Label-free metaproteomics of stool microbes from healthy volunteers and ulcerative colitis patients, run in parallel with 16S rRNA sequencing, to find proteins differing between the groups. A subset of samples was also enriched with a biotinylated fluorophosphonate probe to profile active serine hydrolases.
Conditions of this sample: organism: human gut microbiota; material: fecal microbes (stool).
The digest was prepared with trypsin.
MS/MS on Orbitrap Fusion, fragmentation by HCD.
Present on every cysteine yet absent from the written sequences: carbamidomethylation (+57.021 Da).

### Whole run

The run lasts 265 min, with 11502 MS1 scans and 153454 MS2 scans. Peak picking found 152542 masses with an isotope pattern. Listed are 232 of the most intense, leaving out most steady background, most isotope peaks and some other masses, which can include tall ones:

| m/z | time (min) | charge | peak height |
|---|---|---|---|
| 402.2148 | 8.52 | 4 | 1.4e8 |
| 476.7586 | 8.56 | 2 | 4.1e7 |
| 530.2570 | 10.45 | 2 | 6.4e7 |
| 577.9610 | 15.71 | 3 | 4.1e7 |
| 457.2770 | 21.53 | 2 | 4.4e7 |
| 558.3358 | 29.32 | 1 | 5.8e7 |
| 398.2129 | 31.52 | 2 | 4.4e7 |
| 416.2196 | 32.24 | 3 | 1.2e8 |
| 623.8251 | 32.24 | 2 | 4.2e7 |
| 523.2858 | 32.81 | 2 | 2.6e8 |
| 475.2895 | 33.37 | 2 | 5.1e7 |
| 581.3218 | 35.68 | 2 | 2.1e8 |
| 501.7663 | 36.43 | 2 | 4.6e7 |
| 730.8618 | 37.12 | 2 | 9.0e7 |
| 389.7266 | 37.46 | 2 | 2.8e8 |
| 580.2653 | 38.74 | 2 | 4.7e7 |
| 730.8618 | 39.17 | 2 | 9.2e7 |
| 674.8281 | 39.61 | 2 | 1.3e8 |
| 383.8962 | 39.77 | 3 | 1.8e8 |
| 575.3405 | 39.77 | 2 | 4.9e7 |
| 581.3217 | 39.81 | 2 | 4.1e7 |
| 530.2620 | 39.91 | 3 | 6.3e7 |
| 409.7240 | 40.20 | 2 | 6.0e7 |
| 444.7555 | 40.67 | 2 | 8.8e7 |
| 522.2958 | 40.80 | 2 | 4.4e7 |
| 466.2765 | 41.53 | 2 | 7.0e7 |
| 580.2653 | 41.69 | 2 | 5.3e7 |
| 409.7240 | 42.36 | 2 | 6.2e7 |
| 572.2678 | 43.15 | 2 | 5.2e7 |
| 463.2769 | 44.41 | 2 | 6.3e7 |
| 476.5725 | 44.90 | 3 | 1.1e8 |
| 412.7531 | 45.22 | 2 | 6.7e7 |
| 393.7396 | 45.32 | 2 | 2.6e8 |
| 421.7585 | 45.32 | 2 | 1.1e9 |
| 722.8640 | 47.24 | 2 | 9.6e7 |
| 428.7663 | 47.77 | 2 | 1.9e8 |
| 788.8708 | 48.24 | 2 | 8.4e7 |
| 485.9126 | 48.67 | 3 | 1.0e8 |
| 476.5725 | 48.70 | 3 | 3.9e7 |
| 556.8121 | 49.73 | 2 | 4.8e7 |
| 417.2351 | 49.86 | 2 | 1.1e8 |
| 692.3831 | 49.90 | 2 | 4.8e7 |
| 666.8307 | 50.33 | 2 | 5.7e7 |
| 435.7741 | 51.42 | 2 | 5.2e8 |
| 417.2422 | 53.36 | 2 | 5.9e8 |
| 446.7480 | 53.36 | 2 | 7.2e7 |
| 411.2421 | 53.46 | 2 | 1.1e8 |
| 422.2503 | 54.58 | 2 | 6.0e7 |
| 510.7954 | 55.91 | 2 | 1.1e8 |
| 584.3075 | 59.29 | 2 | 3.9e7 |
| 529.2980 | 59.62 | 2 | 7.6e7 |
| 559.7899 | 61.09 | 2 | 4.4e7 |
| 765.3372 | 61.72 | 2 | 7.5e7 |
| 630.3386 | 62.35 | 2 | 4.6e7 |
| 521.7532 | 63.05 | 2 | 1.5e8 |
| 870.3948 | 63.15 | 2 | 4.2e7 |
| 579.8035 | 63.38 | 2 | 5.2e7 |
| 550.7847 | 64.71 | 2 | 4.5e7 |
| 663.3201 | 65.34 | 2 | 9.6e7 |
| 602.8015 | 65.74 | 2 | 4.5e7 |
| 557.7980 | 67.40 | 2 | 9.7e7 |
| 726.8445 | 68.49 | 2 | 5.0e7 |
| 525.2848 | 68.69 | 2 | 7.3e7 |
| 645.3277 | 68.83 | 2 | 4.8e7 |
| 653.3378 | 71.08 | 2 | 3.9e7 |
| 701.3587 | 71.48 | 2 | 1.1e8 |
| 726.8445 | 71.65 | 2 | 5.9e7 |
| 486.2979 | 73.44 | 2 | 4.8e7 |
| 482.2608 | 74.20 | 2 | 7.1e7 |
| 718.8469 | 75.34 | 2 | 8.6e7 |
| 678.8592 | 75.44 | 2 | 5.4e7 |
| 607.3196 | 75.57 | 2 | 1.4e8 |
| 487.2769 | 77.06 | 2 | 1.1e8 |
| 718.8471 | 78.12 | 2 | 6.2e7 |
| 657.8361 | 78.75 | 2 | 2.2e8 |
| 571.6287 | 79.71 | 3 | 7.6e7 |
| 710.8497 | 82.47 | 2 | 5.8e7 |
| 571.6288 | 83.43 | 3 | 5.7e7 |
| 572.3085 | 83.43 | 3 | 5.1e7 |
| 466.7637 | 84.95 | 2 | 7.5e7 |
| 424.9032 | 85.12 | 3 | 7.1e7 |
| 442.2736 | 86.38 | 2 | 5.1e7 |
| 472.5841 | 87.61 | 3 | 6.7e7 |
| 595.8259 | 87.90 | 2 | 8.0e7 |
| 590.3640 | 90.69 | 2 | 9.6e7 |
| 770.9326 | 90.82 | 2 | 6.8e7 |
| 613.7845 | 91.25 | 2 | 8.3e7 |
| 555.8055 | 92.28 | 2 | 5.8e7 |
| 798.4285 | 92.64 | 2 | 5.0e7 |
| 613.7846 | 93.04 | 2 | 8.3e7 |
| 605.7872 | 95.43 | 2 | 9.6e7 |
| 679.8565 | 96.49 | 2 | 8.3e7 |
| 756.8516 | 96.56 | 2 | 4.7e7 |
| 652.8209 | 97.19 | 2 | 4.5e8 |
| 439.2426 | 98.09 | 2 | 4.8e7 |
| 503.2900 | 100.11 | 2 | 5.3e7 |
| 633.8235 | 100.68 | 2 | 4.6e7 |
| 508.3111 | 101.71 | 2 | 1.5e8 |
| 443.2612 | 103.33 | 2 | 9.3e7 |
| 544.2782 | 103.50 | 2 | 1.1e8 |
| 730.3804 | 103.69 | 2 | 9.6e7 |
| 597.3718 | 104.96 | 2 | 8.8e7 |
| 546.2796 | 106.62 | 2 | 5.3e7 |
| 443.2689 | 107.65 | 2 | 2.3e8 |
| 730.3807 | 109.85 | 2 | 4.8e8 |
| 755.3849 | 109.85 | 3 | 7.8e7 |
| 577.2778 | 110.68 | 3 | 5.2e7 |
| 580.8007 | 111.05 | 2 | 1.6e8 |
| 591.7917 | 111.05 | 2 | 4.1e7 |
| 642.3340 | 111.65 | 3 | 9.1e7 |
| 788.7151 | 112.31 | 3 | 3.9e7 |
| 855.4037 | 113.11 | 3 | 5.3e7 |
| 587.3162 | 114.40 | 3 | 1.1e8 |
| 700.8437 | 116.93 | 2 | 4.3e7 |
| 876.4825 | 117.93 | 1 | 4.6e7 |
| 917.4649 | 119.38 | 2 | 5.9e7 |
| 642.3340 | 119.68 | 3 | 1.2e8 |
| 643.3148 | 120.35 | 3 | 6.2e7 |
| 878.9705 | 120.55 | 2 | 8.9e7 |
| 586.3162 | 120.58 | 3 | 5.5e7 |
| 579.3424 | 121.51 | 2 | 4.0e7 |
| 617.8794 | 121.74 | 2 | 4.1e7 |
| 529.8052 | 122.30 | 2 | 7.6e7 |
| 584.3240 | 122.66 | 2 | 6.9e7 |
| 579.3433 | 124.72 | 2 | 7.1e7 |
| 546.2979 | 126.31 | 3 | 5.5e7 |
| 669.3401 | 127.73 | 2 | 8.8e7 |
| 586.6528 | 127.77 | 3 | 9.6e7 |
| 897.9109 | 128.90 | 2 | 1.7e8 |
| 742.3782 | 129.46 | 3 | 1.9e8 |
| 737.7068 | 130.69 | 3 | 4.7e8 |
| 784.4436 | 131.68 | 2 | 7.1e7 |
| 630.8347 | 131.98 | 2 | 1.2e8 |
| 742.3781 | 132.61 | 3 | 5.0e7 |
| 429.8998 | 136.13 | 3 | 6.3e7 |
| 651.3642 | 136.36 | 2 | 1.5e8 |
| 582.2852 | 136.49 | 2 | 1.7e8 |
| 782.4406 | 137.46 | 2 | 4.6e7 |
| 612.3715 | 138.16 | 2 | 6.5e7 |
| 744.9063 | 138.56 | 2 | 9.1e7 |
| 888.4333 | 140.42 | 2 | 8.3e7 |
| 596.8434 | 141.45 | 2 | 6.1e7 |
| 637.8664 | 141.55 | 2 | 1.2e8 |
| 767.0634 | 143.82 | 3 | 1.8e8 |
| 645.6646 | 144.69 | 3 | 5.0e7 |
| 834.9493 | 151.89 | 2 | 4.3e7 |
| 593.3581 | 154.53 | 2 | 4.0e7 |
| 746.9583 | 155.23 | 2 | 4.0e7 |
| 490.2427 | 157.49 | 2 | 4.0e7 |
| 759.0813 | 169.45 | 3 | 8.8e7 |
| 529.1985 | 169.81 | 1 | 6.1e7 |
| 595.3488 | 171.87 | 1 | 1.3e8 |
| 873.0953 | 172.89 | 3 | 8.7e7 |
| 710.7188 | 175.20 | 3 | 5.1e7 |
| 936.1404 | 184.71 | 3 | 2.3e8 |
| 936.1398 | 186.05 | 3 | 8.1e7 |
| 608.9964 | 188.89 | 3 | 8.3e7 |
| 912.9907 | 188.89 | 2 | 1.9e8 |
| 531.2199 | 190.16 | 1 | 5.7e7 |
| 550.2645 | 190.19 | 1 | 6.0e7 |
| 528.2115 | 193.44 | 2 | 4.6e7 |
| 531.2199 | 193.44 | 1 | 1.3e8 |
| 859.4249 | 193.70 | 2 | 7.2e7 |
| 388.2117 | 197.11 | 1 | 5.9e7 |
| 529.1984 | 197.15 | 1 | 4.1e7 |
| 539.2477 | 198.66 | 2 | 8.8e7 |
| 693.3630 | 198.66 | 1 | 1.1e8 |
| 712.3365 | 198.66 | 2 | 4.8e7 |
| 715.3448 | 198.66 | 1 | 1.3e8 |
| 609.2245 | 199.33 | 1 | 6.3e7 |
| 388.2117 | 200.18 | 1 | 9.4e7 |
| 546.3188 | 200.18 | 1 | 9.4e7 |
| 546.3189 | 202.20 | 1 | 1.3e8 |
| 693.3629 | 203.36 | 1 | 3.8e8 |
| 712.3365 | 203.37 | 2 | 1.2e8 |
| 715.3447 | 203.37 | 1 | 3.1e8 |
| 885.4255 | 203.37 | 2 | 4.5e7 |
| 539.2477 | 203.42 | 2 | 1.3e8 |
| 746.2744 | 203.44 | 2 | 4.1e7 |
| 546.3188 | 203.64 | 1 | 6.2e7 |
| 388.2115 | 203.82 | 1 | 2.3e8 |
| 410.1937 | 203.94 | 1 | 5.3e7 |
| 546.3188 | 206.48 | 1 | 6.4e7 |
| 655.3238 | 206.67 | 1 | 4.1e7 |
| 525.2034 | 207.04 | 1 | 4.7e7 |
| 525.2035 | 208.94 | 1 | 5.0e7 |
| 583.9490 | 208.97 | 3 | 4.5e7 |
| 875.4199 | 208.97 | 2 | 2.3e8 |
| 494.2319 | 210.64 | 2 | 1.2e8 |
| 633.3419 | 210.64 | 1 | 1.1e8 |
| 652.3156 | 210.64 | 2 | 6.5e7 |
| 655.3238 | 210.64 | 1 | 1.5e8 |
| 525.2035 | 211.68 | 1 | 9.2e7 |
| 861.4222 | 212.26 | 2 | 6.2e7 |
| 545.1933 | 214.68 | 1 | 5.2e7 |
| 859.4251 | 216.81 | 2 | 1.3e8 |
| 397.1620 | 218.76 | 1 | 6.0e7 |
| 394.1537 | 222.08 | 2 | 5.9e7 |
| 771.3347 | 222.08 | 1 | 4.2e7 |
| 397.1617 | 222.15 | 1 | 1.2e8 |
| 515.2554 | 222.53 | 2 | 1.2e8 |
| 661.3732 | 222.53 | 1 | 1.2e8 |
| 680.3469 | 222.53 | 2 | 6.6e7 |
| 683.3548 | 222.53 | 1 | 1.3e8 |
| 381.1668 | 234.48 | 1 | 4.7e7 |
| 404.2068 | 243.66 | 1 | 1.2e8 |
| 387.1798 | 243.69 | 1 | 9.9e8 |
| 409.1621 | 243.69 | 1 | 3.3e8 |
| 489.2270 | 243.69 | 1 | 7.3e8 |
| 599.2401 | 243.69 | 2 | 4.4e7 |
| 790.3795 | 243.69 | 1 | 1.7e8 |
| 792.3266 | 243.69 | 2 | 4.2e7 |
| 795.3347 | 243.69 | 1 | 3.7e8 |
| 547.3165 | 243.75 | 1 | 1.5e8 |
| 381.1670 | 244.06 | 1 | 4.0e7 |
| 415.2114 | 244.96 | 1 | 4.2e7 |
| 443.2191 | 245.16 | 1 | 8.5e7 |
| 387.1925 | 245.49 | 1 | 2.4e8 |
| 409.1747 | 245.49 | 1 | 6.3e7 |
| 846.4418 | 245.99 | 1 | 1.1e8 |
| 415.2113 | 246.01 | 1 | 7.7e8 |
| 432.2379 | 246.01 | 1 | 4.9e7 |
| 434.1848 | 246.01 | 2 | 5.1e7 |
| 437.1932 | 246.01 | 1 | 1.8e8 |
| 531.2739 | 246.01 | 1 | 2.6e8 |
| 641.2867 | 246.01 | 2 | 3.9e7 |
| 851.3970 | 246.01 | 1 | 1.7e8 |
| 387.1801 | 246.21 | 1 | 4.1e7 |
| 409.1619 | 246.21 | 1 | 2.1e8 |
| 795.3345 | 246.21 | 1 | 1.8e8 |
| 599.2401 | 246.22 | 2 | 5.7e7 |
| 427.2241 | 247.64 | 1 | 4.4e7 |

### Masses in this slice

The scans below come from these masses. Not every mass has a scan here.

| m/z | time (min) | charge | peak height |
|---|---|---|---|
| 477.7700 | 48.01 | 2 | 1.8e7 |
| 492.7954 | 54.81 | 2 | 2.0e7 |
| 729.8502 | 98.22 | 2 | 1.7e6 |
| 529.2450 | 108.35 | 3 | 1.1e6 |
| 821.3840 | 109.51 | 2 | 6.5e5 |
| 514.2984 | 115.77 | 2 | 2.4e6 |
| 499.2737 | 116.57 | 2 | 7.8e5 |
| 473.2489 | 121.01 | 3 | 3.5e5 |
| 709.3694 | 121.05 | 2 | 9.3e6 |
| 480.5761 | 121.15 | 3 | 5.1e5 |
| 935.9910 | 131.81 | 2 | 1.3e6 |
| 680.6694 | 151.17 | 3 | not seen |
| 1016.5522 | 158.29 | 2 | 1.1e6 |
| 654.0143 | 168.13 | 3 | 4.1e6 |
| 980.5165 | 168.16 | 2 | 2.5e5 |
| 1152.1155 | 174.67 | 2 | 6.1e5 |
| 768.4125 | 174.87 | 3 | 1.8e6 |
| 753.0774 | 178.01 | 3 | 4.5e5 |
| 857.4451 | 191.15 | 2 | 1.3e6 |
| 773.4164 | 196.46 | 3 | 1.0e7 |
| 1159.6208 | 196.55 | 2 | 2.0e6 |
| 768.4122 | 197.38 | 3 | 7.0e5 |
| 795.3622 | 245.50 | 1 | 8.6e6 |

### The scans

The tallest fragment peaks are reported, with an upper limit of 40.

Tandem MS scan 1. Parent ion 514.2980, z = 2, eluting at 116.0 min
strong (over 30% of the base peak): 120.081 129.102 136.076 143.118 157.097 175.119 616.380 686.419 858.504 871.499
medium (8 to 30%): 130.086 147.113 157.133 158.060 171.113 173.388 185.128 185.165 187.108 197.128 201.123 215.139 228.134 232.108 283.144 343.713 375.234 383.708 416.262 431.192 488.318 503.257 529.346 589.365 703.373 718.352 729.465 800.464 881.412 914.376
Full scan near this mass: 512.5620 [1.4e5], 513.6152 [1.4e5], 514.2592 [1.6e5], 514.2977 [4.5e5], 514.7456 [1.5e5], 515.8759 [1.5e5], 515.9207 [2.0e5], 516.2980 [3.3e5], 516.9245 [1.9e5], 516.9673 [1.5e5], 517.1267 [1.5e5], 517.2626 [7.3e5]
First choice: (+43.01)-IANPTILSR
Estimated confidence: 85%
What each peak is: a1 (129.10), b1 (157.10), y1 (175.12), internal-TI-H2O (197.13), internal-LS (201.12), internal-TI (215.14), b2 (228.13), y6^2 (343.71), y3 (375.23), y4 (488.32), y5 (589.37), y6 (686.42), y7 (800.46), y8 (871.50)

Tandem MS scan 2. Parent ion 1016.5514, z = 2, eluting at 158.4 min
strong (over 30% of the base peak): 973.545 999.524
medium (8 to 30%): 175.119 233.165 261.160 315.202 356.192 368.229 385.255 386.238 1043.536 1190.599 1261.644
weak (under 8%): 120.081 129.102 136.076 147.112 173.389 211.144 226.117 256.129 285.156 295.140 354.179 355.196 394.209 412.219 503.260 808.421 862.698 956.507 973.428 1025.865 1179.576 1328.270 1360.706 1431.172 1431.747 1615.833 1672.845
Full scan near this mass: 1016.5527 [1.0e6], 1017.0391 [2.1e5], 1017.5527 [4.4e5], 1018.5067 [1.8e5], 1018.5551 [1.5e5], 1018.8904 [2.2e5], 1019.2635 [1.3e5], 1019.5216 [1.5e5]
First choice: LFVGPSAVAFSNEDVIAPAK
Estimated confidence: 90%
What each peak is: immonium F (120.08), y1-H2O (129.10), y1 (147.11), a2 (233.17), internal-PSA (256.13), b2 (261.16), y3 (315.20), internal-PSAV (355.20), y4-H2O (368.23), y4 (386.24), y16^2 (808.42), y9 (956.51), y10 (1043.54), y12 (1261.64), y13 (1360.71), y14 (1431.75), y16 (1615.83), y17 (1672.85)

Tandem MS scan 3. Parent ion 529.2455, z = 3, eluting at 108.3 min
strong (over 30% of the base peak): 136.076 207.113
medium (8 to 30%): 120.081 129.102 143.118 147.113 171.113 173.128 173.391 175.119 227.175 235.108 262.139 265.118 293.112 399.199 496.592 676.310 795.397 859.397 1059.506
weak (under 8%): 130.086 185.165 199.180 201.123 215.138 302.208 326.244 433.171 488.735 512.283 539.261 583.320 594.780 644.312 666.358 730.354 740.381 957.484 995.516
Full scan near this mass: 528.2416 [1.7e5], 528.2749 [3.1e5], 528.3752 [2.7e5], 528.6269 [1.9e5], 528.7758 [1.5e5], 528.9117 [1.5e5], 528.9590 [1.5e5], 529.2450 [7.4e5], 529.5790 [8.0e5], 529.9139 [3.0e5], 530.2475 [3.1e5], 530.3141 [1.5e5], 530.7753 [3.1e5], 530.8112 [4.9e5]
First choice: YAYESIEM(+15.99)ALHDK
Estimated confidence: 99%
What each peak is: y1-H2O (129.10), y1-NH3 (130.09), immonium Y (136.08), y1 (147.11), internal-SI-CO (173.13), internal-SI (201.12), a2 (207.11), b2 (235.11), y2 (262.14), internal-YE-CO (265.12), internal-YE (293.11), y3 (399.20), y4 (512.28), y5 (583.32), y10^2 (594.78), y11-CH4SO^2 (644.31), y6-CH4SO (666.36), y11^2 (676.31), y6 (730.35), y7-CH4SO (795.40), y7 (859.40), y9-CH4SO (995.52), y9 (1059.51)

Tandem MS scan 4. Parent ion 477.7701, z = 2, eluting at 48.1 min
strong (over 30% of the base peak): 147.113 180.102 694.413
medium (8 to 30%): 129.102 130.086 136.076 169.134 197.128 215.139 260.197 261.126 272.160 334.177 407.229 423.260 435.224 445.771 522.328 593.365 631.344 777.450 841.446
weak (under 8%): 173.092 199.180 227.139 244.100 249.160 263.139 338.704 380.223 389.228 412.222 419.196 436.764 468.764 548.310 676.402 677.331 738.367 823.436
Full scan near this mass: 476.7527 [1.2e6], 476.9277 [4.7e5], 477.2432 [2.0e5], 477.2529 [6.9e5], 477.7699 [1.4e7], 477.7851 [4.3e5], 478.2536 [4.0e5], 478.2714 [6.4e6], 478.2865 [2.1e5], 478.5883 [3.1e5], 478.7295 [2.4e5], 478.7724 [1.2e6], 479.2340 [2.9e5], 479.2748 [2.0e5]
First choice: LM(+15.99)TAVYIK
Estimated confidence: 99%
What each peak is: y1-H2O (129.10), y1-NH3 (130.09), immonium Y (136.08), y1 (147.11), internal-TA (173.09), b2-CH4SO (197.13), y2 (260.20), b2 (261.13), internal-VY (263.14), internal-TAV (272.16), a3 (334.18), y6-H2O^2 (338.70), y7-H2O^2 (412.22), internal-M(+15.99)TAV (419.20), y3 (423.26), internal-TAVY (435.22), parent-CH4SO^2 (445.77), parent-H2O^2 (468.76), y4 (522.33), y5 (593.37), b6-CH4SO (631.34), y6-H2O (676.40), b6-H2O (677.33), y6 (694.41), y7-CH4SO (777.45), y7-H2O (823.44), y7 (841.45)

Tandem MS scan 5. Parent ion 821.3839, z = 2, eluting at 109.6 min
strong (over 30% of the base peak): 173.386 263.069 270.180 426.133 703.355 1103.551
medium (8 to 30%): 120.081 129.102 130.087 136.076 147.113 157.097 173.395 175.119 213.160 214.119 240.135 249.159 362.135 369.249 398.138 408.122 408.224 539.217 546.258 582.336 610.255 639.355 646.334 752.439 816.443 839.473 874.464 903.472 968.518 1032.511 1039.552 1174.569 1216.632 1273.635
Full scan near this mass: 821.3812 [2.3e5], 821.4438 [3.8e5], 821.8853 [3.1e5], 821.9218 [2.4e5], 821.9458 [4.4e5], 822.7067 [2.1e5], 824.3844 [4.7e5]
First choice: M(+15.99)DYLAESLGPVQM(+15.99)R
Estimated confidence: 99%
What each peak is: immonium Y (136.08), y1 (175.12), b2 (263.07), b3-CH4SO (362.14), a3 (398.14), b3-H2O (408.12), b3 (426.13), b4 (539.22), b5-CH4SO (546.26), y5-CH4SO (582.34), b5 (610.26), y6-CH4SO (639.36), y5 (646.33), y6 (703.36), y7-CH4SO (752.44), y7 (816.44), y8-CH4SO (839.47), y8 (903.47), y9-CH4SO (968.52), y9 (1032.51), y10-CH4SO (1039.55), y10 (1103.55), y11 (1216.63)

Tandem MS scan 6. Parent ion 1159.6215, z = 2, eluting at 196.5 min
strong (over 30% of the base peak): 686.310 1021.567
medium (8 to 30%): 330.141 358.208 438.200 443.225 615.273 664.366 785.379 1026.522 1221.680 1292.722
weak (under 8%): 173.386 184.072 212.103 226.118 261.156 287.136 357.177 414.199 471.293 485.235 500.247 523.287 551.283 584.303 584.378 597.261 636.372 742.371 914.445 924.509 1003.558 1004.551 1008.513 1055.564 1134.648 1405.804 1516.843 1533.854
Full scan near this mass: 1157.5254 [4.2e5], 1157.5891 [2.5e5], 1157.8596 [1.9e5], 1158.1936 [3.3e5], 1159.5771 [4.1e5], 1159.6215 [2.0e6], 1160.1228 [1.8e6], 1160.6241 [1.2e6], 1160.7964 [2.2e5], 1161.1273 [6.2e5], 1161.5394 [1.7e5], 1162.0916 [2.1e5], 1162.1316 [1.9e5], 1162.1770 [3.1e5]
First choice: (+43.01)-SAQLGDAVQLASLPPAGDILPNK
Estimated confidence: 90%
What each peak is: b2-H2O (184.07), internal-PN (212.10), internal-PAG (226.12), y2 (261.16), b3 (330.14), internal-LGDA (357.18), y3 (358.21), internal-QLGD (414.20), internal-PPAGD (438.20), b4 (443.23), y4 (471.29), b5 (500.25), internal-PPAGDI (551.28), y5 (584.38), b6-H2O (597.26), b6 (615.27), b7 (686.31), b8 (785.38), y9 (924.51), y10-H2O (1003.56), b10-H2O (1008.51), y10 (1021.57), b10 (1026.52), y11 (1134.65), y12 (1221.68), y13 (1292.72), y14 (1405.80), y15-NH3 (1516.84), y15 (1533.85)

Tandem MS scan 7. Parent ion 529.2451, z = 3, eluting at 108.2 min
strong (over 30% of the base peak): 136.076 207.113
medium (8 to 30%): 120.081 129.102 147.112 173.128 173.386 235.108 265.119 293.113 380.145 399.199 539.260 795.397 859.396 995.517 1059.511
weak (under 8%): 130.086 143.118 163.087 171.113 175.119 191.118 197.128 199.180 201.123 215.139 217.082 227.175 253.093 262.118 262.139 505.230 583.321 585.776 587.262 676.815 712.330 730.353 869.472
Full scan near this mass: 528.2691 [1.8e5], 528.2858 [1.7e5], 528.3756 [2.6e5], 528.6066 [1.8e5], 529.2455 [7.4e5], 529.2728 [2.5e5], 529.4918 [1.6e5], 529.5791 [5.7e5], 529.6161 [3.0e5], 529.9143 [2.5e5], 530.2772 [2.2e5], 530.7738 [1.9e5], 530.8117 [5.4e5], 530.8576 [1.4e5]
Same precursor as scan 3 and at about the same time. The peaks in common include that scan's b2, y1, y2, y3, y5, y6, y7 and y9.
First choice: YAYESIEM(+15.99)ALHDK
Estimated confidence: 99%
What each peak is: y1-H2O (129.10), y1-NH3 (130.09), immonium Y (136.08), y1 (147.11), internal-SI-CO (173.13), internal-SI (201.12), a2 (207.11), internal-ES (217.08), b2 (235.11), internal-HD (253.09), y2 (262.14), internal-YE-CO (265.12), internal-YE (293.11), internal-YES (380.15), y3 (399.20), y5 (583.32), y10-H2O^2 (585.78), y6 (730.35), y7-CH4SO (795.40), y7 (859.40), y9-CH4SO (995.52), y9 (1059.51)

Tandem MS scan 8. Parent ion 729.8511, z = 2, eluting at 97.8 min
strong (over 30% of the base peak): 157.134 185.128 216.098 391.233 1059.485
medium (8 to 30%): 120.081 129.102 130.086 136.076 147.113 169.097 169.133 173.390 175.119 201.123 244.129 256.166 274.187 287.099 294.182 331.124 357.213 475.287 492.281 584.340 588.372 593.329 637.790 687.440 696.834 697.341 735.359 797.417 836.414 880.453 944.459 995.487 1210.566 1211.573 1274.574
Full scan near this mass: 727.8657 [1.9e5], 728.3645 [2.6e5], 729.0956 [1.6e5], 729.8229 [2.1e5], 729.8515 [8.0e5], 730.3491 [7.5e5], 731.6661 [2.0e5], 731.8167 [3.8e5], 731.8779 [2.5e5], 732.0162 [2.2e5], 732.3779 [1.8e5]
First choice: AISQDM(+15.99)GFTTPFK
Estimated confidence: 70%
Alternatives: ALSQDM(+15.99)GFTTPFK 25%
What each peak is (first sequence): immonium F (120.08), y1-H2O (129.10), y1-NH3 (130.09), y1 (147.11), a2 (157.13), b2 (185.13), internal-IS (201.12), internal-SQ (216.10), y2 (294.18), internal-SQD (331.12), y3 (391.23), y4 (492.28), y5 (593.33), y11^2 (637.79), y7 (797.42), y8-CH4SO (880.45), y8 (944.46), y9-CH4SO (995.49), y9 (1059.49), y11-CH4SO (1210.57), y11-CH4SO+i (1211.57), y11 (1274.57)

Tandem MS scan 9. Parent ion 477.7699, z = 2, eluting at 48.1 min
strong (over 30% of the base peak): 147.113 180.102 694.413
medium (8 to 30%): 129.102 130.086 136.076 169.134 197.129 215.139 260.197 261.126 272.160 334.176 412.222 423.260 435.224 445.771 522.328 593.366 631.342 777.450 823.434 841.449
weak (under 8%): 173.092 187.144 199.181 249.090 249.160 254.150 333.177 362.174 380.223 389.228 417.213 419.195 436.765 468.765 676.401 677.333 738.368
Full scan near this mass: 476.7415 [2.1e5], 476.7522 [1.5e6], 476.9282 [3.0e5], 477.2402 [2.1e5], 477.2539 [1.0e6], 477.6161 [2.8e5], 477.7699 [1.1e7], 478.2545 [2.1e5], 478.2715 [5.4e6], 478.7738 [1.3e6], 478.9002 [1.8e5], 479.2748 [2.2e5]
The same precursor as scan 4 and at about the same time. Shared peaks include that scan's b2, y1, y2, y3, y4, y5, y6 and y7.
First choice: LM(+15.99)TAVYIK
Estimated confidence: 99%
What each peak is: y1-H2O (129.10), y1-NH3 (130.09), immonium Y (136.08), y1 (147.11), internal-TA (173.09), b2-CH4SO (197.13), internal-M(+15.99)T (249.09), internal-TAV-H2O (254.15), y2 (260.20), b2 (261.13), internal-TAV (272.16), a3 (334.18), b3 (362.17), y7-H2O^2 (412.22), internal-M(+15.99)TAV (419.20), y3 (423.26), internal-TAVY (435.22), parent-CH4SO^2 (445.77), parent-H2O^2 (468.77), y4 (522.33), y5 (593.37), b6-CH4SO (631.34), y6-H2O (676.40), b6-H2O (677.33), y6 (694.41), y7-CH4SO (777.45), y7-H2O (823.43), y7 (841.45)

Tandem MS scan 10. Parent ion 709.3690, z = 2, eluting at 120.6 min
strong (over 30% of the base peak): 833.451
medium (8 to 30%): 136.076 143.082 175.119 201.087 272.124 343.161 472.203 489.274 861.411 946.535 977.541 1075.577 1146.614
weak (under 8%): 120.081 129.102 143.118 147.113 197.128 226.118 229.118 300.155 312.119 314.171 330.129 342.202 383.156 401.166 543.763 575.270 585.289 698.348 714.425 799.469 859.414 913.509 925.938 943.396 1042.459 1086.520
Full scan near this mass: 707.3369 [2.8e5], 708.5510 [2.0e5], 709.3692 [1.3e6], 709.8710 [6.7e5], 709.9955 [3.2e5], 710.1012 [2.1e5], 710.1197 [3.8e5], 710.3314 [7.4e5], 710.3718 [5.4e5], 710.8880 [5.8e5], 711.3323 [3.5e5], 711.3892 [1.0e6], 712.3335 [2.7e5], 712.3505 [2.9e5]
First choice: AAEAEIPVFTVDR
Estimated confidence: 99%
What each peak is: immonium F (120.08), b2 (143.08), y1 (175.12), internal-PV (197.13), internal-AE (201.09), b3 (272.12), internal-EAE-H2O (312.12), internal-AEI (314.17), internal-EAE (330.13), b4 (343.16), internal-AEAE (401.17), b5 (472.20), b6 (585.29), y7 (833.45), y8 (946.54), y9 (1075.58), y10 (1146.61)

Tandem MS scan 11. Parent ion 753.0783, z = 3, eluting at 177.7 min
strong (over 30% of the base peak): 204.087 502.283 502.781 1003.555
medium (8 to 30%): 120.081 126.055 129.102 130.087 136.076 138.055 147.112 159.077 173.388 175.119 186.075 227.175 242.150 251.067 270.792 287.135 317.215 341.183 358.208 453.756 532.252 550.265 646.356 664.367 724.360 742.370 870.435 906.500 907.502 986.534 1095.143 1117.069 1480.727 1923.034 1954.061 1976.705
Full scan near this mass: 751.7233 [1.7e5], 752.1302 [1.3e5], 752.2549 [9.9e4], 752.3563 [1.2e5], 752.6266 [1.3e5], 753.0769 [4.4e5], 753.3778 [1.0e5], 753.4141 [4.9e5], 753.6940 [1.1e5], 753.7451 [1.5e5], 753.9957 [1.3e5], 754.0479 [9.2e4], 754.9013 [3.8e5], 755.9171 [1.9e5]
First choice: SAQLGDAVQLASLPPAGD(-18.01)ILPNK
Estimated confidence: 35%
What each peak is: y1-H2O (129.10), y1-NH3 (130.09), y1 (147.11), b2 (159.08), internal-IL (227.18), internal-QL (242.15), b3 (287.14), y3-NH3 (341.18), y3 (358.21), y9^2 (453.76), y10^2 (502.28), y10^2+i (502.78), y6-NH3 (664.37), b8-H2O (724.36), b8 (742.37), b9 (870.44), y9 (906.50), y9+i (907.50), y10-NH3 (986.53), y10 (1003.56), y20-NH3 (1954.06)

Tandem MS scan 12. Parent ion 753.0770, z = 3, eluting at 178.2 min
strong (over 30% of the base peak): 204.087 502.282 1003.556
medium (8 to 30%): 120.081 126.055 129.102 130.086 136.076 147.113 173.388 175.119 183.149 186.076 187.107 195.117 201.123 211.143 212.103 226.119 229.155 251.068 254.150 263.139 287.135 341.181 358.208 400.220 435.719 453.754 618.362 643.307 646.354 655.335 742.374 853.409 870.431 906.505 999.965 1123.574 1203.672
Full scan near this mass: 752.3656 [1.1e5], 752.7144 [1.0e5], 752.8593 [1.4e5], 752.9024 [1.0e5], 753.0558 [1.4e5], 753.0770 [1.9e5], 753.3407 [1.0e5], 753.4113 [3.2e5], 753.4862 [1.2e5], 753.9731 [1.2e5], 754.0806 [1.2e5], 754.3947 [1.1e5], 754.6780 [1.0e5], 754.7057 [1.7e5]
First choice: SAQLGDAVQLASLPPAGD(-18.01)ILPNK
Estimated confidence: 35%
What each peak is: y1-H2O (129.10), y1-NH3 (130.09), y1 (147.11), internal-LP-CO (183.15), internal-SL (201.12), internal-LP (211.14), internal-PN (212.10), internal-PAG (226.12), b3 (287.14), y3-NH3 (341.18), y3 (358.21), b4 (400.22), y9^2 (453.75), y10^2 (502.28), b7 (643.31), b8 (742.37), b9-NH3 (853.41), b9 (870.43), y9 (906.51), y10 (1003.56), b12-H2O (1123.57), y12 (1203.67)

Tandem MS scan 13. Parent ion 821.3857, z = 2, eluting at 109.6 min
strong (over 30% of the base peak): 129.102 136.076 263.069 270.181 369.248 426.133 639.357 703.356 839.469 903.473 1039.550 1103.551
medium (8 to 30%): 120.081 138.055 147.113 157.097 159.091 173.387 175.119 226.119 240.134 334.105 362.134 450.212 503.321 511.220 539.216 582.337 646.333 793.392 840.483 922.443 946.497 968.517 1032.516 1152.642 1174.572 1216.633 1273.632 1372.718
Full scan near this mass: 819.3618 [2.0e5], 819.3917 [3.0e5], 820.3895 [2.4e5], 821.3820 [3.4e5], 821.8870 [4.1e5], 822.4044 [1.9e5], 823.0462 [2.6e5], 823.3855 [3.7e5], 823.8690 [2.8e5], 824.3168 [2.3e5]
The same precursor as scan 5 and at about the same time. Recurring here: scan 5's b4, y1, y5, y6, y8, y9, y10 and y11.
First choice: M(+15.99)DYLAESLGPVQM(+15.99)R
Estimated confidence: 99%
What each peak is: immonium Y (136.08), y1 (175.12), b2 (263.07), b3-CH4SO (362.13), b3 (426.13), y3 (450.21), a4 (511.22), b4 (539.22), y5-CH4SO (582.34), y6-CH4SO (639.36), y5 (646.33), y6 (703.36), y8-CH4SO (839.47), y8 (903.47), y9-CH4SO (968.52), y9 (1032.52), y10-CH4SO (1039.55), y10 (1103.55), y11-CH4SO (1152.64), y11 (1216.63)

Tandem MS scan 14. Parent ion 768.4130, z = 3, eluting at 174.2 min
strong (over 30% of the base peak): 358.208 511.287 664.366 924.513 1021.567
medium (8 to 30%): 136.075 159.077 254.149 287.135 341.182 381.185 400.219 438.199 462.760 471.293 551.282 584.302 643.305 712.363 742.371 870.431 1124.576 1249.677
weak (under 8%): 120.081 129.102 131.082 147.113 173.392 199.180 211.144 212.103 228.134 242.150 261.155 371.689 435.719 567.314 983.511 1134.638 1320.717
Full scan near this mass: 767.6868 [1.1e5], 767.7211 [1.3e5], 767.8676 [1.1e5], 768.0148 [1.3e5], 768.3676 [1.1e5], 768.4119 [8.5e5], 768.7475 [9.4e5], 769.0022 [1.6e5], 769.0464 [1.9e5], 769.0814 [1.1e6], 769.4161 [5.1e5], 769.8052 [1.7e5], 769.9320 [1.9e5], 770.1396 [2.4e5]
Compared with scan 6, this peptide measures about 15.01 Da lighter. The peaks in common include that scan's y2, y3, y4, y9 and y10.
First choice: SAQLGDAVQLAS(+27.99)LPPAGDILPNK
Estimated confidence: 90%
What each peak is: y1-H2O (129.10), y2^2 (131.08), y1 (147.11), b2 (159.08), internal-LP (211.14), internal-PN (212.10), internal-VQ (228.13), internal-QL (242.15), y2 (261.16), b3 (287.14), y3-NH3 (341.18), y3 (358.21), b4 (400.22), internal-PPAGD (438.20), y9^2 (462.76), y4 (471.29), y10^2 (511.29), internal-PPAGDI (551.28), internal-PAGDIL (567.31), b7 (643.31), b8 (742.37), b9 (870.43), y9 (924.51), b10 (983.51), y10 (1021.57), y12 (1249.68), y13 (1320.72)

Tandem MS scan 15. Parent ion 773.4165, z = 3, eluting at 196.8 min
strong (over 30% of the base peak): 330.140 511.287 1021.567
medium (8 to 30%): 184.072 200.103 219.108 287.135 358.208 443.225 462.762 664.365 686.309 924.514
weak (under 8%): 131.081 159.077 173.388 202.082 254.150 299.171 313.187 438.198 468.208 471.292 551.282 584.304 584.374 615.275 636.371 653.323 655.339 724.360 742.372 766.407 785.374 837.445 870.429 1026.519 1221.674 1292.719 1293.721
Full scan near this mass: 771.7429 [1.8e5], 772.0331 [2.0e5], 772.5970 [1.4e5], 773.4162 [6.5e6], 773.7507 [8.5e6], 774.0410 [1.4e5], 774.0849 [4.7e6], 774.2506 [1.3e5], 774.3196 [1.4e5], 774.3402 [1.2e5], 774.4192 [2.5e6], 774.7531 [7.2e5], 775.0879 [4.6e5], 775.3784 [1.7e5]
Same neutral mass as scan 6, in a different charge state and at about the same time. The peaks in common include that scan's b10, y3, y4, y5, y9, y10, y12 and y13.
First choice: (+43.01)-SAQLGDAVQLASLPPAGDILPNK
Estimated confidence: 90%
What each peak is: y2^2 (131.08), internal-AS (159.08), b2-H2O (184.07), internal-AQ (200.10), b2 (202.08), internal-QLG (299.17), internal-AQL (313.19), b3 (330.14), y3 (358.21), internal-PPAGD (438.20), b4 (443.23), y9^2 (462.76), y4 (471.29), y10^2 (511.29), internal-PPAGDI (551.28), y5 (584.37), b6 (615.28), b7 (686.31), b8 (785.37), y9 (924.51), y10 (1021.57), b10 (1026.52), y12 (1221.67), y13 (1292.72), y13+i (1293.72)

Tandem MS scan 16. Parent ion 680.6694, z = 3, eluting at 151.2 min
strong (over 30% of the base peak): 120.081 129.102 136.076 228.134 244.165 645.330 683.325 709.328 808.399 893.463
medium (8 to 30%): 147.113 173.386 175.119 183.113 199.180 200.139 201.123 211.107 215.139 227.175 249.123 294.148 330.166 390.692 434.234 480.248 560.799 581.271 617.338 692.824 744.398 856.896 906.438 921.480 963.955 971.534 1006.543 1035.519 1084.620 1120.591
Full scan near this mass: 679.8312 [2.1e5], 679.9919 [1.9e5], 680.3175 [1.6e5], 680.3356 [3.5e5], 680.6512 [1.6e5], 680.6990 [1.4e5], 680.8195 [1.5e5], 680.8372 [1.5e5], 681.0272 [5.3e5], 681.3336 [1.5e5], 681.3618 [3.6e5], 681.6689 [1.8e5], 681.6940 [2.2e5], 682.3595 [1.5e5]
First choice: INVSEIFGSHVFNDSVM(+15.99)K via the M+1 peak
Estimated confidence: 90%
What each peak is: immonium F (120.08), y1-H2O (129.10), y1 (147.11), a2 (200.14), b2-NH3 (211.11), b2 (228.13), y2 (294.15), internal-SEI (330.17), y4 (480.25), y10-H2O^2 (581.27), y12-H2O^2 (683.33), y6 (709.33), y15^2 (856.90), y16^2 (906.44)

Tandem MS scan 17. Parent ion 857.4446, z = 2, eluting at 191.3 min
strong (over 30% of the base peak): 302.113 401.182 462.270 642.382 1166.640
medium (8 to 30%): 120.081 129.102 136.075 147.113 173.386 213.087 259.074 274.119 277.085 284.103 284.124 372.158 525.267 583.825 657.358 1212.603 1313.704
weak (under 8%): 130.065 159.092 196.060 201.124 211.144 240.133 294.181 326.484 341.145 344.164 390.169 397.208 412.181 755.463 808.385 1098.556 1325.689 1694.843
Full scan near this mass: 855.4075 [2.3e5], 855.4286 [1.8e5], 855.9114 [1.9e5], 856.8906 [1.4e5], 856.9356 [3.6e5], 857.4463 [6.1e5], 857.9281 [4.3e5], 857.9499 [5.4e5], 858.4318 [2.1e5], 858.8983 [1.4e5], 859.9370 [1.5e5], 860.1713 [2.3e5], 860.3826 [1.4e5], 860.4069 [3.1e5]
First choice: DWVFPDQALPADLVK
Estimated confidence: 90%
What each peak is: immonium F (120.08), y1-H2O (129.10), y1 (147.11), immonium W (159.09), internal-LP (211.14), internal-PD (213.09), a2 (274.12), b2-H2O (284.10), internal-PAD (284.12), b2 (302.11), internal-PDQ (341.15), internal-LPAD (397.21), b3 (401.18), internal-PDQA (412.18), internal-PDQAL (525.27), y11^2 (583.83), y6 (642.38), y12^2 (657.36), y7 (755.46), y11 (1166.64), y12 (1313.70)

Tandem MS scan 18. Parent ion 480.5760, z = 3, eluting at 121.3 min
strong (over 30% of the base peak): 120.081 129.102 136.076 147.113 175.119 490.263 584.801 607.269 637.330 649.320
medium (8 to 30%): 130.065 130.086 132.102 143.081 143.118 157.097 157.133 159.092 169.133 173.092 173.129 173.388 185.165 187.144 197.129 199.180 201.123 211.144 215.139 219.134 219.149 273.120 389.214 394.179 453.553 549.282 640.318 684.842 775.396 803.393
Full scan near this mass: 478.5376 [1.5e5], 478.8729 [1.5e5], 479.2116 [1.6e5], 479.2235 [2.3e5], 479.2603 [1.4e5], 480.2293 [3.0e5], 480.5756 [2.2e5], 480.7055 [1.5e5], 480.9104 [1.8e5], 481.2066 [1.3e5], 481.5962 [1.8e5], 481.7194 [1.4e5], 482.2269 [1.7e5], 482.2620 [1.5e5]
Relative to scan 10, this peptide measures about 21.98 Da heavier. The peaks in common include scan 10's b2 and y1. Moved by the same mass: that scan's b6 to 607.27.
First choice: AAEAEIPVFTVDR, carrying a sodium ion in place of a proton (+21.982 Da) at an undetermined site
Estimated confidence: 90%
What each peak is: immonium F (120.08), b2 (143.08), internal-PV-CO (169.13), internal-TV-CO (173.13), y1 (175.12), internal-PV (197.13), internal-TV (201.12), internal-IP (211.14), y2-NH3 (273.12), y3 (389.21), y4 (490.26), y9^2 (549.28), y10^2 (584.80), b6 (607.27), y5 (637.33), y11-H2O^2 (640.32), y11^2 (649.32), y12^2 (684.84), a8 (775.40), b8 (803.39)

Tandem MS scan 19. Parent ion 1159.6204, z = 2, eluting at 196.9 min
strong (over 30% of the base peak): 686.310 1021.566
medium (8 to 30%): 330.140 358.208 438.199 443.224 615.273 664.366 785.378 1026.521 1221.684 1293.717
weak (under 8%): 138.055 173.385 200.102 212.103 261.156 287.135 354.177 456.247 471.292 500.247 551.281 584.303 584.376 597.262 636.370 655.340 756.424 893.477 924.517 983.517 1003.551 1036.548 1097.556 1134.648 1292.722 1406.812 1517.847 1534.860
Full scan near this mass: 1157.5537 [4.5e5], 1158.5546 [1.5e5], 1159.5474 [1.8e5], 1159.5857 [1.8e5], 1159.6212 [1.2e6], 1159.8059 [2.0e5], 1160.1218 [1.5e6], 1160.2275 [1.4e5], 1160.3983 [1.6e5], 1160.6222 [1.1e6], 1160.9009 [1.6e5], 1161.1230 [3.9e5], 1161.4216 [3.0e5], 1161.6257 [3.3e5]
The same neutral mass as scan 15, at another charge and at about the same time. Shared peaks include scan 15's b10, y3, y4, y5, y9, y10, y12 and y13.
First choice: (+43.01)-SAQLGDAVQLASLPPAGDILPNK
Estimated confidence: 90%
What each peak is: internal-AQ (200.10), internal-PN (212.10), y2 (261.16), b3 (330.14), y3 (358.21), internal-PPAGD (438.20), b4 (443.22), y4 (471.29), b5 (500.25), internal-PPAGDI (551.28), y5 (584.38), b6-H2O (597.26), b6 (615.27), b7 (686.31), y7 (756.42), b8 (785.38), y9 (924.52), y10-H2O (1003.55), y10 (1021.57), b10 (1026.52), b11 (1097.56), y11 (1134.65), y12 (1221.68), y13 (1292.72), y13+i (1293.72)

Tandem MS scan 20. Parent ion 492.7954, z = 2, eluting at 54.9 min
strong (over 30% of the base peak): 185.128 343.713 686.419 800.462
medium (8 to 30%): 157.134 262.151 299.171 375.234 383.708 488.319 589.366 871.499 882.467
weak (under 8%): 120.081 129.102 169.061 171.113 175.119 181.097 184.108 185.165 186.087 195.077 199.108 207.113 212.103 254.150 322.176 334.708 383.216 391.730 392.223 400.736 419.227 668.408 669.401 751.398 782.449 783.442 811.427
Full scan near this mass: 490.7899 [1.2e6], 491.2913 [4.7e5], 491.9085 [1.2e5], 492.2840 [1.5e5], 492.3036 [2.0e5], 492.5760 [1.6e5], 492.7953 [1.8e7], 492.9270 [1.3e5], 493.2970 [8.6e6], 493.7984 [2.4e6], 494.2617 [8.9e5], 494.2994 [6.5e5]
Compared with scan 1, the neutral mass is about 43.01 Da lighter. Shared peaks include that scan's y1, y3, y4, y5, y6, y6^2, y7 and y8. Moved by the same mass: scan 1's b2 to 185.13.
First choice: IANPTILSR
Estimated confidence: 99%
What each peak is: a2 (157.13), internal-PT-CO (171.11), y1 (175.12), internal-PT-H2O (181.10), internal-NP-CO (184.11), b2 (185.13), internal-AN (186.09), internal-PT (199.11), internal-NP (212.10), y2 (262.15), b3 (299.17), y6-H2O^2 (334.71), y6^2 (343.71), y3 (375.23), y7-H2O^2 (391.73), y7-NH3^2 (392.22), y7^2 (400.74), y4 (488.32), y5 (589.37), y6-H2O (668.41), y6 (686.42), y7-H2O (782.45), y7-NH3 (783.44), y7 (800.46), y8 (871.50)

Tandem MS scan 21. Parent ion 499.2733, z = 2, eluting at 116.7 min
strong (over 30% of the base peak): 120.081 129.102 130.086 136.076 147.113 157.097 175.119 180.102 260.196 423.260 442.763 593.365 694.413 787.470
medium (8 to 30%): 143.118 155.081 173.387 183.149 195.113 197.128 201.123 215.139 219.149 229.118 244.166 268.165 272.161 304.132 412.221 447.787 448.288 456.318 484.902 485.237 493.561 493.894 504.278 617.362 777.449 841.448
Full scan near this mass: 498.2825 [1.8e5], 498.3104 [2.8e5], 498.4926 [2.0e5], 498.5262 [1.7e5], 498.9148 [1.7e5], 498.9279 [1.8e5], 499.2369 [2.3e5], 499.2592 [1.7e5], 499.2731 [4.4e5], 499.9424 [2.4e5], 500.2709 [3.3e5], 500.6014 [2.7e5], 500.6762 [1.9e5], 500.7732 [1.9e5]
Against scan 4, this peptide measures about 43.01 Da heavier. Shared peaks include scan 4's y1, y2, y3, y5, y6 and y7. Moved by the same mass: that scan's b2 to 304.13.
First choice: (+43.01)-LM(+15.99)TAVYIK
Estimated confidence: 90%
What each peak is: a1 (129.10), y1-NH3 (130.09), immonium Y (136.08), y1 (147.11), b1 (157.10), y2 (260.20), internal-TAV (272.16), b2 (304.13), y7-H2O^2 (412.22), y3 (423.26), y5 (593.37), y6 (694.41), y7-CH4SO (777.45), y7 (841.45)

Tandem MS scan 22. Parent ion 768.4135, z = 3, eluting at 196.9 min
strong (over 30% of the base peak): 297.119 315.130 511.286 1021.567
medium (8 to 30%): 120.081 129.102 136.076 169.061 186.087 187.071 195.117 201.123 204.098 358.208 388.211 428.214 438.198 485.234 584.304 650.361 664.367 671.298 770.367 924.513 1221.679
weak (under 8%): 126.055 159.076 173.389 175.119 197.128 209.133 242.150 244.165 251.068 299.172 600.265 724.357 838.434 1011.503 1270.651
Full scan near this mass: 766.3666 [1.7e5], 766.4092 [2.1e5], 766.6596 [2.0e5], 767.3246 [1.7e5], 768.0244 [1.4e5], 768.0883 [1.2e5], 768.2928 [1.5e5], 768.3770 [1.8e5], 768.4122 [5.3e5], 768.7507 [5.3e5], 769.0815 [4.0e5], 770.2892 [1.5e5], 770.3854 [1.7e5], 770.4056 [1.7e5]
Same precursor as scan 14, but 23 min later. A modification may sit on another residue here, which would move the fragments between the two sites. Recurring here: scan 14's y3, y9, y10 and y10^2.
First choice: (+27.99)-SAQLGDAVQLASLPPAGDILPNK
Estimated confidence: 50%
Alternatives: S(+27.99)AQLGDAVQLASLPPAGDILPNK 40%
What each peak is (first sequence): y1-H2O (129.10), a2 (159.08), b2-H2O (169.06), b2 (187.07), internal-SL (201.12), internal-QL (242.15), b3-H2O (297.12), internal-QLG (299.17), b3 (315.13), y3 (358.21), b4 (428.21), internal-PPAGD (438.20), b5 (485.23), y10^2 (511.29), b6 (600.27), b7 (671.30), b8 (770.37), y9 (924.51), b10 (1011.50), y10 (1021.57), y12 (1221.68)

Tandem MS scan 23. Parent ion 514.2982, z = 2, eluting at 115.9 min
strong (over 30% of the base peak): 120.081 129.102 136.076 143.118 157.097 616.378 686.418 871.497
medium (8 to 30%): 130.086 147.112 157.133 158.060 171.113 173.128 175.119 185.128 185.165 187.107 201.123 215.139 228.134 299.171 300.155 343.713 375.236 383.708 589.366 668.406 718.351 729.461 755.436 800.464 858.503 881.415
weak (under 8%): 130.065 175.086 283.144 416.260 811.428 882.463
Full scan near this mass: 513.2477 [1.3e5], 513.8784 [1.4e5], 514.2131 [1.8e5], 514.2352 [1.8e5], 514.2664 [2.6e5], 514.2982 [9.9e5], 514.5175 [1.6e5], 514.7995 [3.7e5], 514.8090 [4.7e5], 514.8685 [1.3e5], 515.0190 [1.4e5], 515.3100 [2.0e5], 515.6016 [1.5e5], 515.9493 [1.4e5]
Same precursor as scan 1 and at about the same time. Shared peaks include that scan's b2, y1, y3, y5, y6, y6^2, y7 and y8.
First choice: (+43.01)-IANPTILSR
Estimated confidence: 90%
What each peak is: a1 (129.10), b1 (157.10), internal-LS-CO (173.13), y1 (175.12), internal-LS (201.12), internal-TI (215.14), b2 (228.13), y6^2 (343.71), y3 (375.24), y5 (589.37), y6-H2O (668.41), y6 (686.42), y7 (800.46), y8 (871.50)

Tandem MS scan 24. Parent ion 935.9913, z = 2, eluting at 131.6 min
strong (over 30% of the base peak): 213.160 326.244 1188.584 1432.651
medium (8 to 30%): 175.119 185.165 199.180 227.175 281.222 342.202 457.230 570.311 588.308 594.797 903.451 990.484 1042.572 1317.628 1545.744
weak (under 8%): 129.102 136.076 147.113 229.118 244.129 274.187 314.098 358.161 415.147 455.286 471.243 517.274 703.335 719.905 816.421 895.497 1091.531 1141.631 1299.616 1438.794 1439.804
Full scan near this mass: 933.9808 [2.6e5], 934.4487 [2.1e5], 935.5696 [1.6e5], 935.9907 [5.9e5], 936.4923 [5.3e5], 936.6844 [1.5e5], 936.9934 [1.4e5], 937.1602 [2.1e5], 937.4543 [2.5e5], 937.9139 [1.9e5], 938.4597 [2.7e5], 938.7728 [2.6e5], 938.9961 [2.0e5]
First choice: VLILDEPTSSLDANEVR
Estimated confidence: 99%
What each peak is: y1 (175.12), a2 (185.17), internal-LI-CO (199.18), b2 (213.16), internal-LI (227.18), internal-LD (229.12), y2 (274.19), b3 (326.24), internal-ILD (342.20), internal-LDE (358.16), internal-LILD (455.29), internal-ILDE (471.24), y4 (517.27), y5 (588.31), y11^2 (594.80), y6 (703.34), y7 (816.42), y8 (903.45), y9 (990.48), y10 (1091.53), y11 (1188.58), y12-H2O (1299.62), y12 (1317.63), y13 (1432.65), y14 (1545.74)

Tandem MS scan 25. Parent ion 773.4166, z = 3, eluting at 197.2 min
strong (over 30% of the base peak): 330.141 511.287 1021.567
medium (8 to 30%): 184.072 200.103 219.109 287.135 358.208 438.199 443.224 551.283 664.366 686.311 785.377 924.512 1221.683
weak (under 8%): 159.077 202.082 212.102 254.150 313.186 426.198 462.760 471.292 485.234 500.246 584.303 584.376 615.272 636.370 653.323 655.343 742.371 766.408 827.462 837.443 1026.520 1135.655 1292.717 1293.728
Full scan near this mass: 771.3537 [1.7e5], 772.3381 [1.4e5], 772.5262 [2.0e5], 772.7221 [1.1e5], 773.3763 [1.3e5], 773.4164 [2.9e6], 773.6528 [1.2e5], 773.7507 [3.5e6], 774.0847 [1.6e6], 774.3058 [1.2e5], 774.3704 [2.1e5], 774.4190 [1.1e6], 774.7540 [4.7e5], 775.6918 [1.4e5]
Same precursor as scan 15 and at about the same time. The peaks in common include scan 15's y4, y5, y9, y9^2, y10, y10^2, y12 and y13.
First choice: (+43.01)-SAQLGDAVQLASLPPAGDILPNK
Estimated confidence: 90%
What each peak is: internal-AS (159.08), b2-H2O (184.07), internal-AQ (200.10), b2 (202.08), internal-PN (212.10), internal-AQL (313.19), b3 (330.14), y3 (358.21), b4-NH3 (426.20), internal-PPAGD (438.20), b4 (443.22), y9^2 (462.76), y4 (471.29), b5 (500.25), y10^2 (511.29), internal-PPAGDI (551.28), y5 (584.38), b6 (615.27), b7 (686.31), b8 (785.38), y8 (827.46), y9 (924.51), y10 (1021.57), b10 (1026.52), y12 (1221.68), y13 (1292.72), y13+i (1293.73)

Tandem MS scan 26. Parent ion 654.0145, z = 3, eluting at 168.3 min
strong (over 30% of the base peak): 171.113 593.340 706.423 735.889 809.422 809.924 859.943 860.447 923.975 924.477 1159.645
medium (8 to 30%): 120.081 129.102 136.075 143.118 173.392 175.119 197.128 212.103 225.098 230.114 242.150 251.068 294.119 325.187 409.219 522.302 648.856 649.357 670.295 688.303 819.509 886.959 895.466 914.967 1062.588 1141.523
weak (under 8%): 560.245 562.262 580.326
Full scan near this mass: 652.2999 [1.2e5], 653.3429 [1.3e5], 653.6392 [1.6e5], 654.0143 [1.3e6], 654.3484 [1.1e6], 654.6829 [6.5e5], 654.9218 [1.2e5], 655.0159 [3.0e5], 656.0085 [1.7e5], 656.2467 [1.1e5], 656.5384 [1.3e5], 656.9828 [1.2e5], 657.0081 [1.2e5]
First choice: LGATFSSHPNELIALFSR
Estimated confidence: 99%
What each peak is: immonium F (120.08), a2 (143.12), b2 (171.11), y1 (175.12), internal-PN (212.10), internal-SH (225.10), internal-GAT (230.11), b3 (242.15), b4-H2O (325.19), y3 (409.22), y4 (522.30), b11-H2O^2 (562.26), y10^2 (580.33), y5 (593.34), y11^2 (648.86), y11^2+i (649.36), y6 (706.42), y13^2 (735.89), y14^2 (809.42), y14^2+i (809.92), y7 (819.51), y15^2 (859.94), y15^2+i (860.45), y16-NH3^2 (886.96), y16^2 (895.47), y17-H2O^2 (914.97), y17^2 (923.98), y17^2+i (924.48), y9 (1062.59), b11 (1141.52), y10 (1159.65)

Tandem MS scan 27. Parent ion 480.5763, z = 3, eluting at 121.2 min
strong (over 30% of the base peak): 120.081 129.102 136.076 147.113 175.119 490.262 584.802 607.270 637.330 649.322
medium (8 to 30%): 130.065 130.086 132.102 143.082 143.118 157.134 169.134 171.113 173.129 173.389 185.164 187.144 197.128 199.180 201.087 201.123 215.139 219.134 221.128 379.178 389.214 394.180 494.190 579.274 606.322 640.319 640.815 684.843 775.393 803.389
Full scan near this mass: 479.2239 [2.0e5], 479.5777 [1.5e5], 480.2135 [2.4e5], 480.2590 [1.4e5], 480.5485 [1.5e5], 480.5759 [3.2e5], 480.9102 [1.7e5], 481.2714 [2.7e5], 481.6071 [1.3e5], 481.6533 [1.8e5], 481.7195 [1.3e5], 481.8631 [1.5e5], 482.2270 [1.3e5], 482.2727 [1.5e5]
Same precursor as scan 18 and at about the same time. The peaks in common include that scan's b8, y1, y3, y4, y5, y10^2, y11^2 and y12^2.
First choice: AAEAEIPVFTVDR + a sodium ion in place of a proton (+21.982 Da) (site open)
Estimated confidence: 90%
What each peak is: immonium F (120.08), b2 (143.08), internal-PV-CO (169.13), internal-TV-CO (173.13), y1 (175.12), internal-PV (197.13), internal-AE (201.09), internal-TV (201.12), y3 (389.21), y4 (490.26), b5 (494.19), a6 (579.27), y10^2 (584.80), b6 (607.27), y5 (637.33), y11-H2O^2 (640.32), y11-NH3^2 (640.82), y11^2 (649.32), y12^2 (684.84), a8 (775.39), b8 (803.39)

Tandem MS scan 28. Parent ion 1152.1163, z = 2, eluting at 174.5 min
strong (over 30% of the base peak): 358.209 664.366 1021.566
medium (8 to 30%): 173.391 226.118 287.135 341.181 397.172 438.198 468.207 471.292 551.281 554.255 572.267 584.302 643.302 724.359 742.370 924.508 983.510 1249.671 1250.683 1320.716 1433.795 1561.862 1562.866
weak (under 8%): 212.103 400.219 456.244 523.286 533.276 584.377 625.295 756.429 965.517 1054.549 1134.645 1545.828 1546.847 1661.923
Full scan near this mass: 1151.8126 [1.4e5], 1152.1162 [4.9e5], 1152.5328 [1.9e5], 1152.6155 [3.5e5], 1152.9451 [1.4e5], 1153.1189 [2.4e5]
The same neutral mass as scan 14, in a different charge state and at about the same time. Shared peaks include that scan's b8, b10, y3, y4, y9, y10, y12 and y13.
First choice: SAQLGDAVQLAS(+27.99)LPPAGDILPNK
Estimated confidence: 90%
What each peak is: internal-PN (212.10), internal-PAG (226.12), b3 (287.14), y3-NH3 (341.18), y3 (358.21), b4 (400.22), internal-PPAGD (438.20), y4 (471.29), internal-PPAGDI (551.28), b6-H2O (554.26), b6 (572.27), y5 (584.38), b7-H2O (625.30), b7 (643.30), b8-H2O (724.36), b8 (742.37), y7 (756.43), y9 (924.51), b10 (983.51), y10 (1021.57), b11 (1054.55), y11 (1134.65), y12 (1249.67), y12+i (1250.68), y13 (1320.72), y14 (1433.80), y15 (1561.86)

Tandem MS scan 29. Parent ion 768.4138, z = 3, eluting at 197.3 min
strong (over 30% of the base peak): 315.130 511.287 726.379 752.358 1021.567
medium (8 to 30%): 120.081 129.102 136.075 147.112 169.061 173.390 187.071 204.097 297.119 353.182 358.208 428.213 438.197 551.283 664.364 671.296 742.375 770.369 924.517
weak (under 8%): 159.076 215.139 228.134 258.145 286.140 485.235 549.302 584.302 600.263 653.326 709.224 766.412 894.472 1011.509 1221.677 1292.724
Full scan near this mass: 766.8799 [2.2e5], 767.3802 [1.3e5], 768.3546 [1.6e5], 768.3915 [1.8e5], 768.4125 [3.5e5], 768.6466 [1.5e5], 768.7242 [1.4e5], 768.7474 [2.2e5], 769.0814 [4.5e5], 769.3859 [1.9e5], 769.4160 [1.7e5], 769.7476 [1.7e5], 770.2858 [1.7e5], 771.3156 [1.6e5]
Same neutral mass as scan 28, in a different charge state, but 23 min later. A modification may sit on another residue here, which would move the fragments between the two sites. Shared peaks include that scan's y3, y9 and y10.
First choice: (+27.99)-SAQLGDAVQLASLPPAGDILPNK
Estimated confidence: 55%
Alternatives: S(+27.99)AQLGDAVQLASLPPAGDILPNK 30%
What each peak is (first sequence): y1-H2O (129.10), y1 (147.11), a2 (159.08), b2-H2O (169.06), b2 (187.07), internal-VQ (228.13), internal-LGD (286.14), b3-H2O (297.12), b3 (315.13), y3 (358.21), b4 (428.21), internal-PPAGD (438.20), b5 (485.24), y10^2 (511.29), internal-PPAGDI (551.28), b6 (600.26), b7 (671.30), a8 (742.38), b8-H2O (752.36), b8 (770.37), y9 (924.52), b10 (1011.51), y10 (1021.57), y12 (1221.68), y13 (1292.72)

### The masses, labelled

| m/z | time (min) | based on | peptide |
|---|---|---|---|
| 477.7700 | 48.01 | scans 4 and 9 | LM(+15.99)TAVYIK |
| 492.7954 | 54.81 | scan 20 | IANPTILSR |
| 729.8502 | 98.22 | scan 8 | AISQDM(+15.99)GFTTPFK (I or L uncertain) |
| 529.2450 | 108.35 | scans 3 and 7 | YAYESIEM(+15.99)ALHDK |
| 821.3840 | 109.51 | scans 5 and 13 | M(+15.99)DYLAESLGPVQM(+15.99)R |
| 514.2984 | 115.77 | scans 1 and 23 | (+43.01)-IANPTILSR |
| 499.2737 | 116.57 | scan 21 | (+43.01)-LM(+15.99)TAVYIK |
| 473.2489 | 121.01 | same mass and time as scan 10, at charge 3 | AAEAEIPVFTVDR |
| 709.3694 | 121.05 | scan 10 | AAEAEIPVFTVDR |
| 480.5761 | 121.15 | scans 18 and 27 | AAEAEIPVFTVDR with a sodium ion in place of a proton (+21.982 Da); the site is not settled |
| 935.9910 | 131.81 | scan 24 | VLILDEPTSSLDANEVR |
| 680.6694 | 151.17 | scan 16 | INVSEIFGSHVFNDSVM(+15.99)K via the M+1 peak |
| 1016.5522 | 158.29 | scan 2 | LFVGPSAVAFSNEDVIAPAK |
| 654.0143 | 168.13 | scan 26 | LGATFSSHPNELIALFSR |
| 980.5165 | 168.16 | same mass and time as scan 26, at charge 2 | LGATFSSHPNELIALFSR |
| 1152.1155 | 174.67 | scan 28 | SAQLGDAVQLAS(+27.99)LPPAGDILPNK |
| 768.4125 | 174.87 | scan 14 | SAQLGDAVQLAS(+27.99)LPPAGDILPNK |
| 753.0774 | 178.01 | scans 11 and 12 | SAQLGDAVQLASLPPAGD(-18.01)ILPNK (only a guess) |
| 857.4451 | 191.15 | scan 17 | DWVFPDQALPADLVK |
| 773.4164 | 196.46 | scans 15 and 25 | (+43.01)-SAQLGDAVQLASLPPAGDILPNK |
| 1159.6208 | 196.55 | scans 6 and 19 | (+43.01)-SAQLGDAVQLASLPPAGDILPNK |
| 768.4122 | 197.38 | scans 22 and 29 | (+27.99)-SAQLGDAVQLASLPPAGDILPNK (site uncertain) |
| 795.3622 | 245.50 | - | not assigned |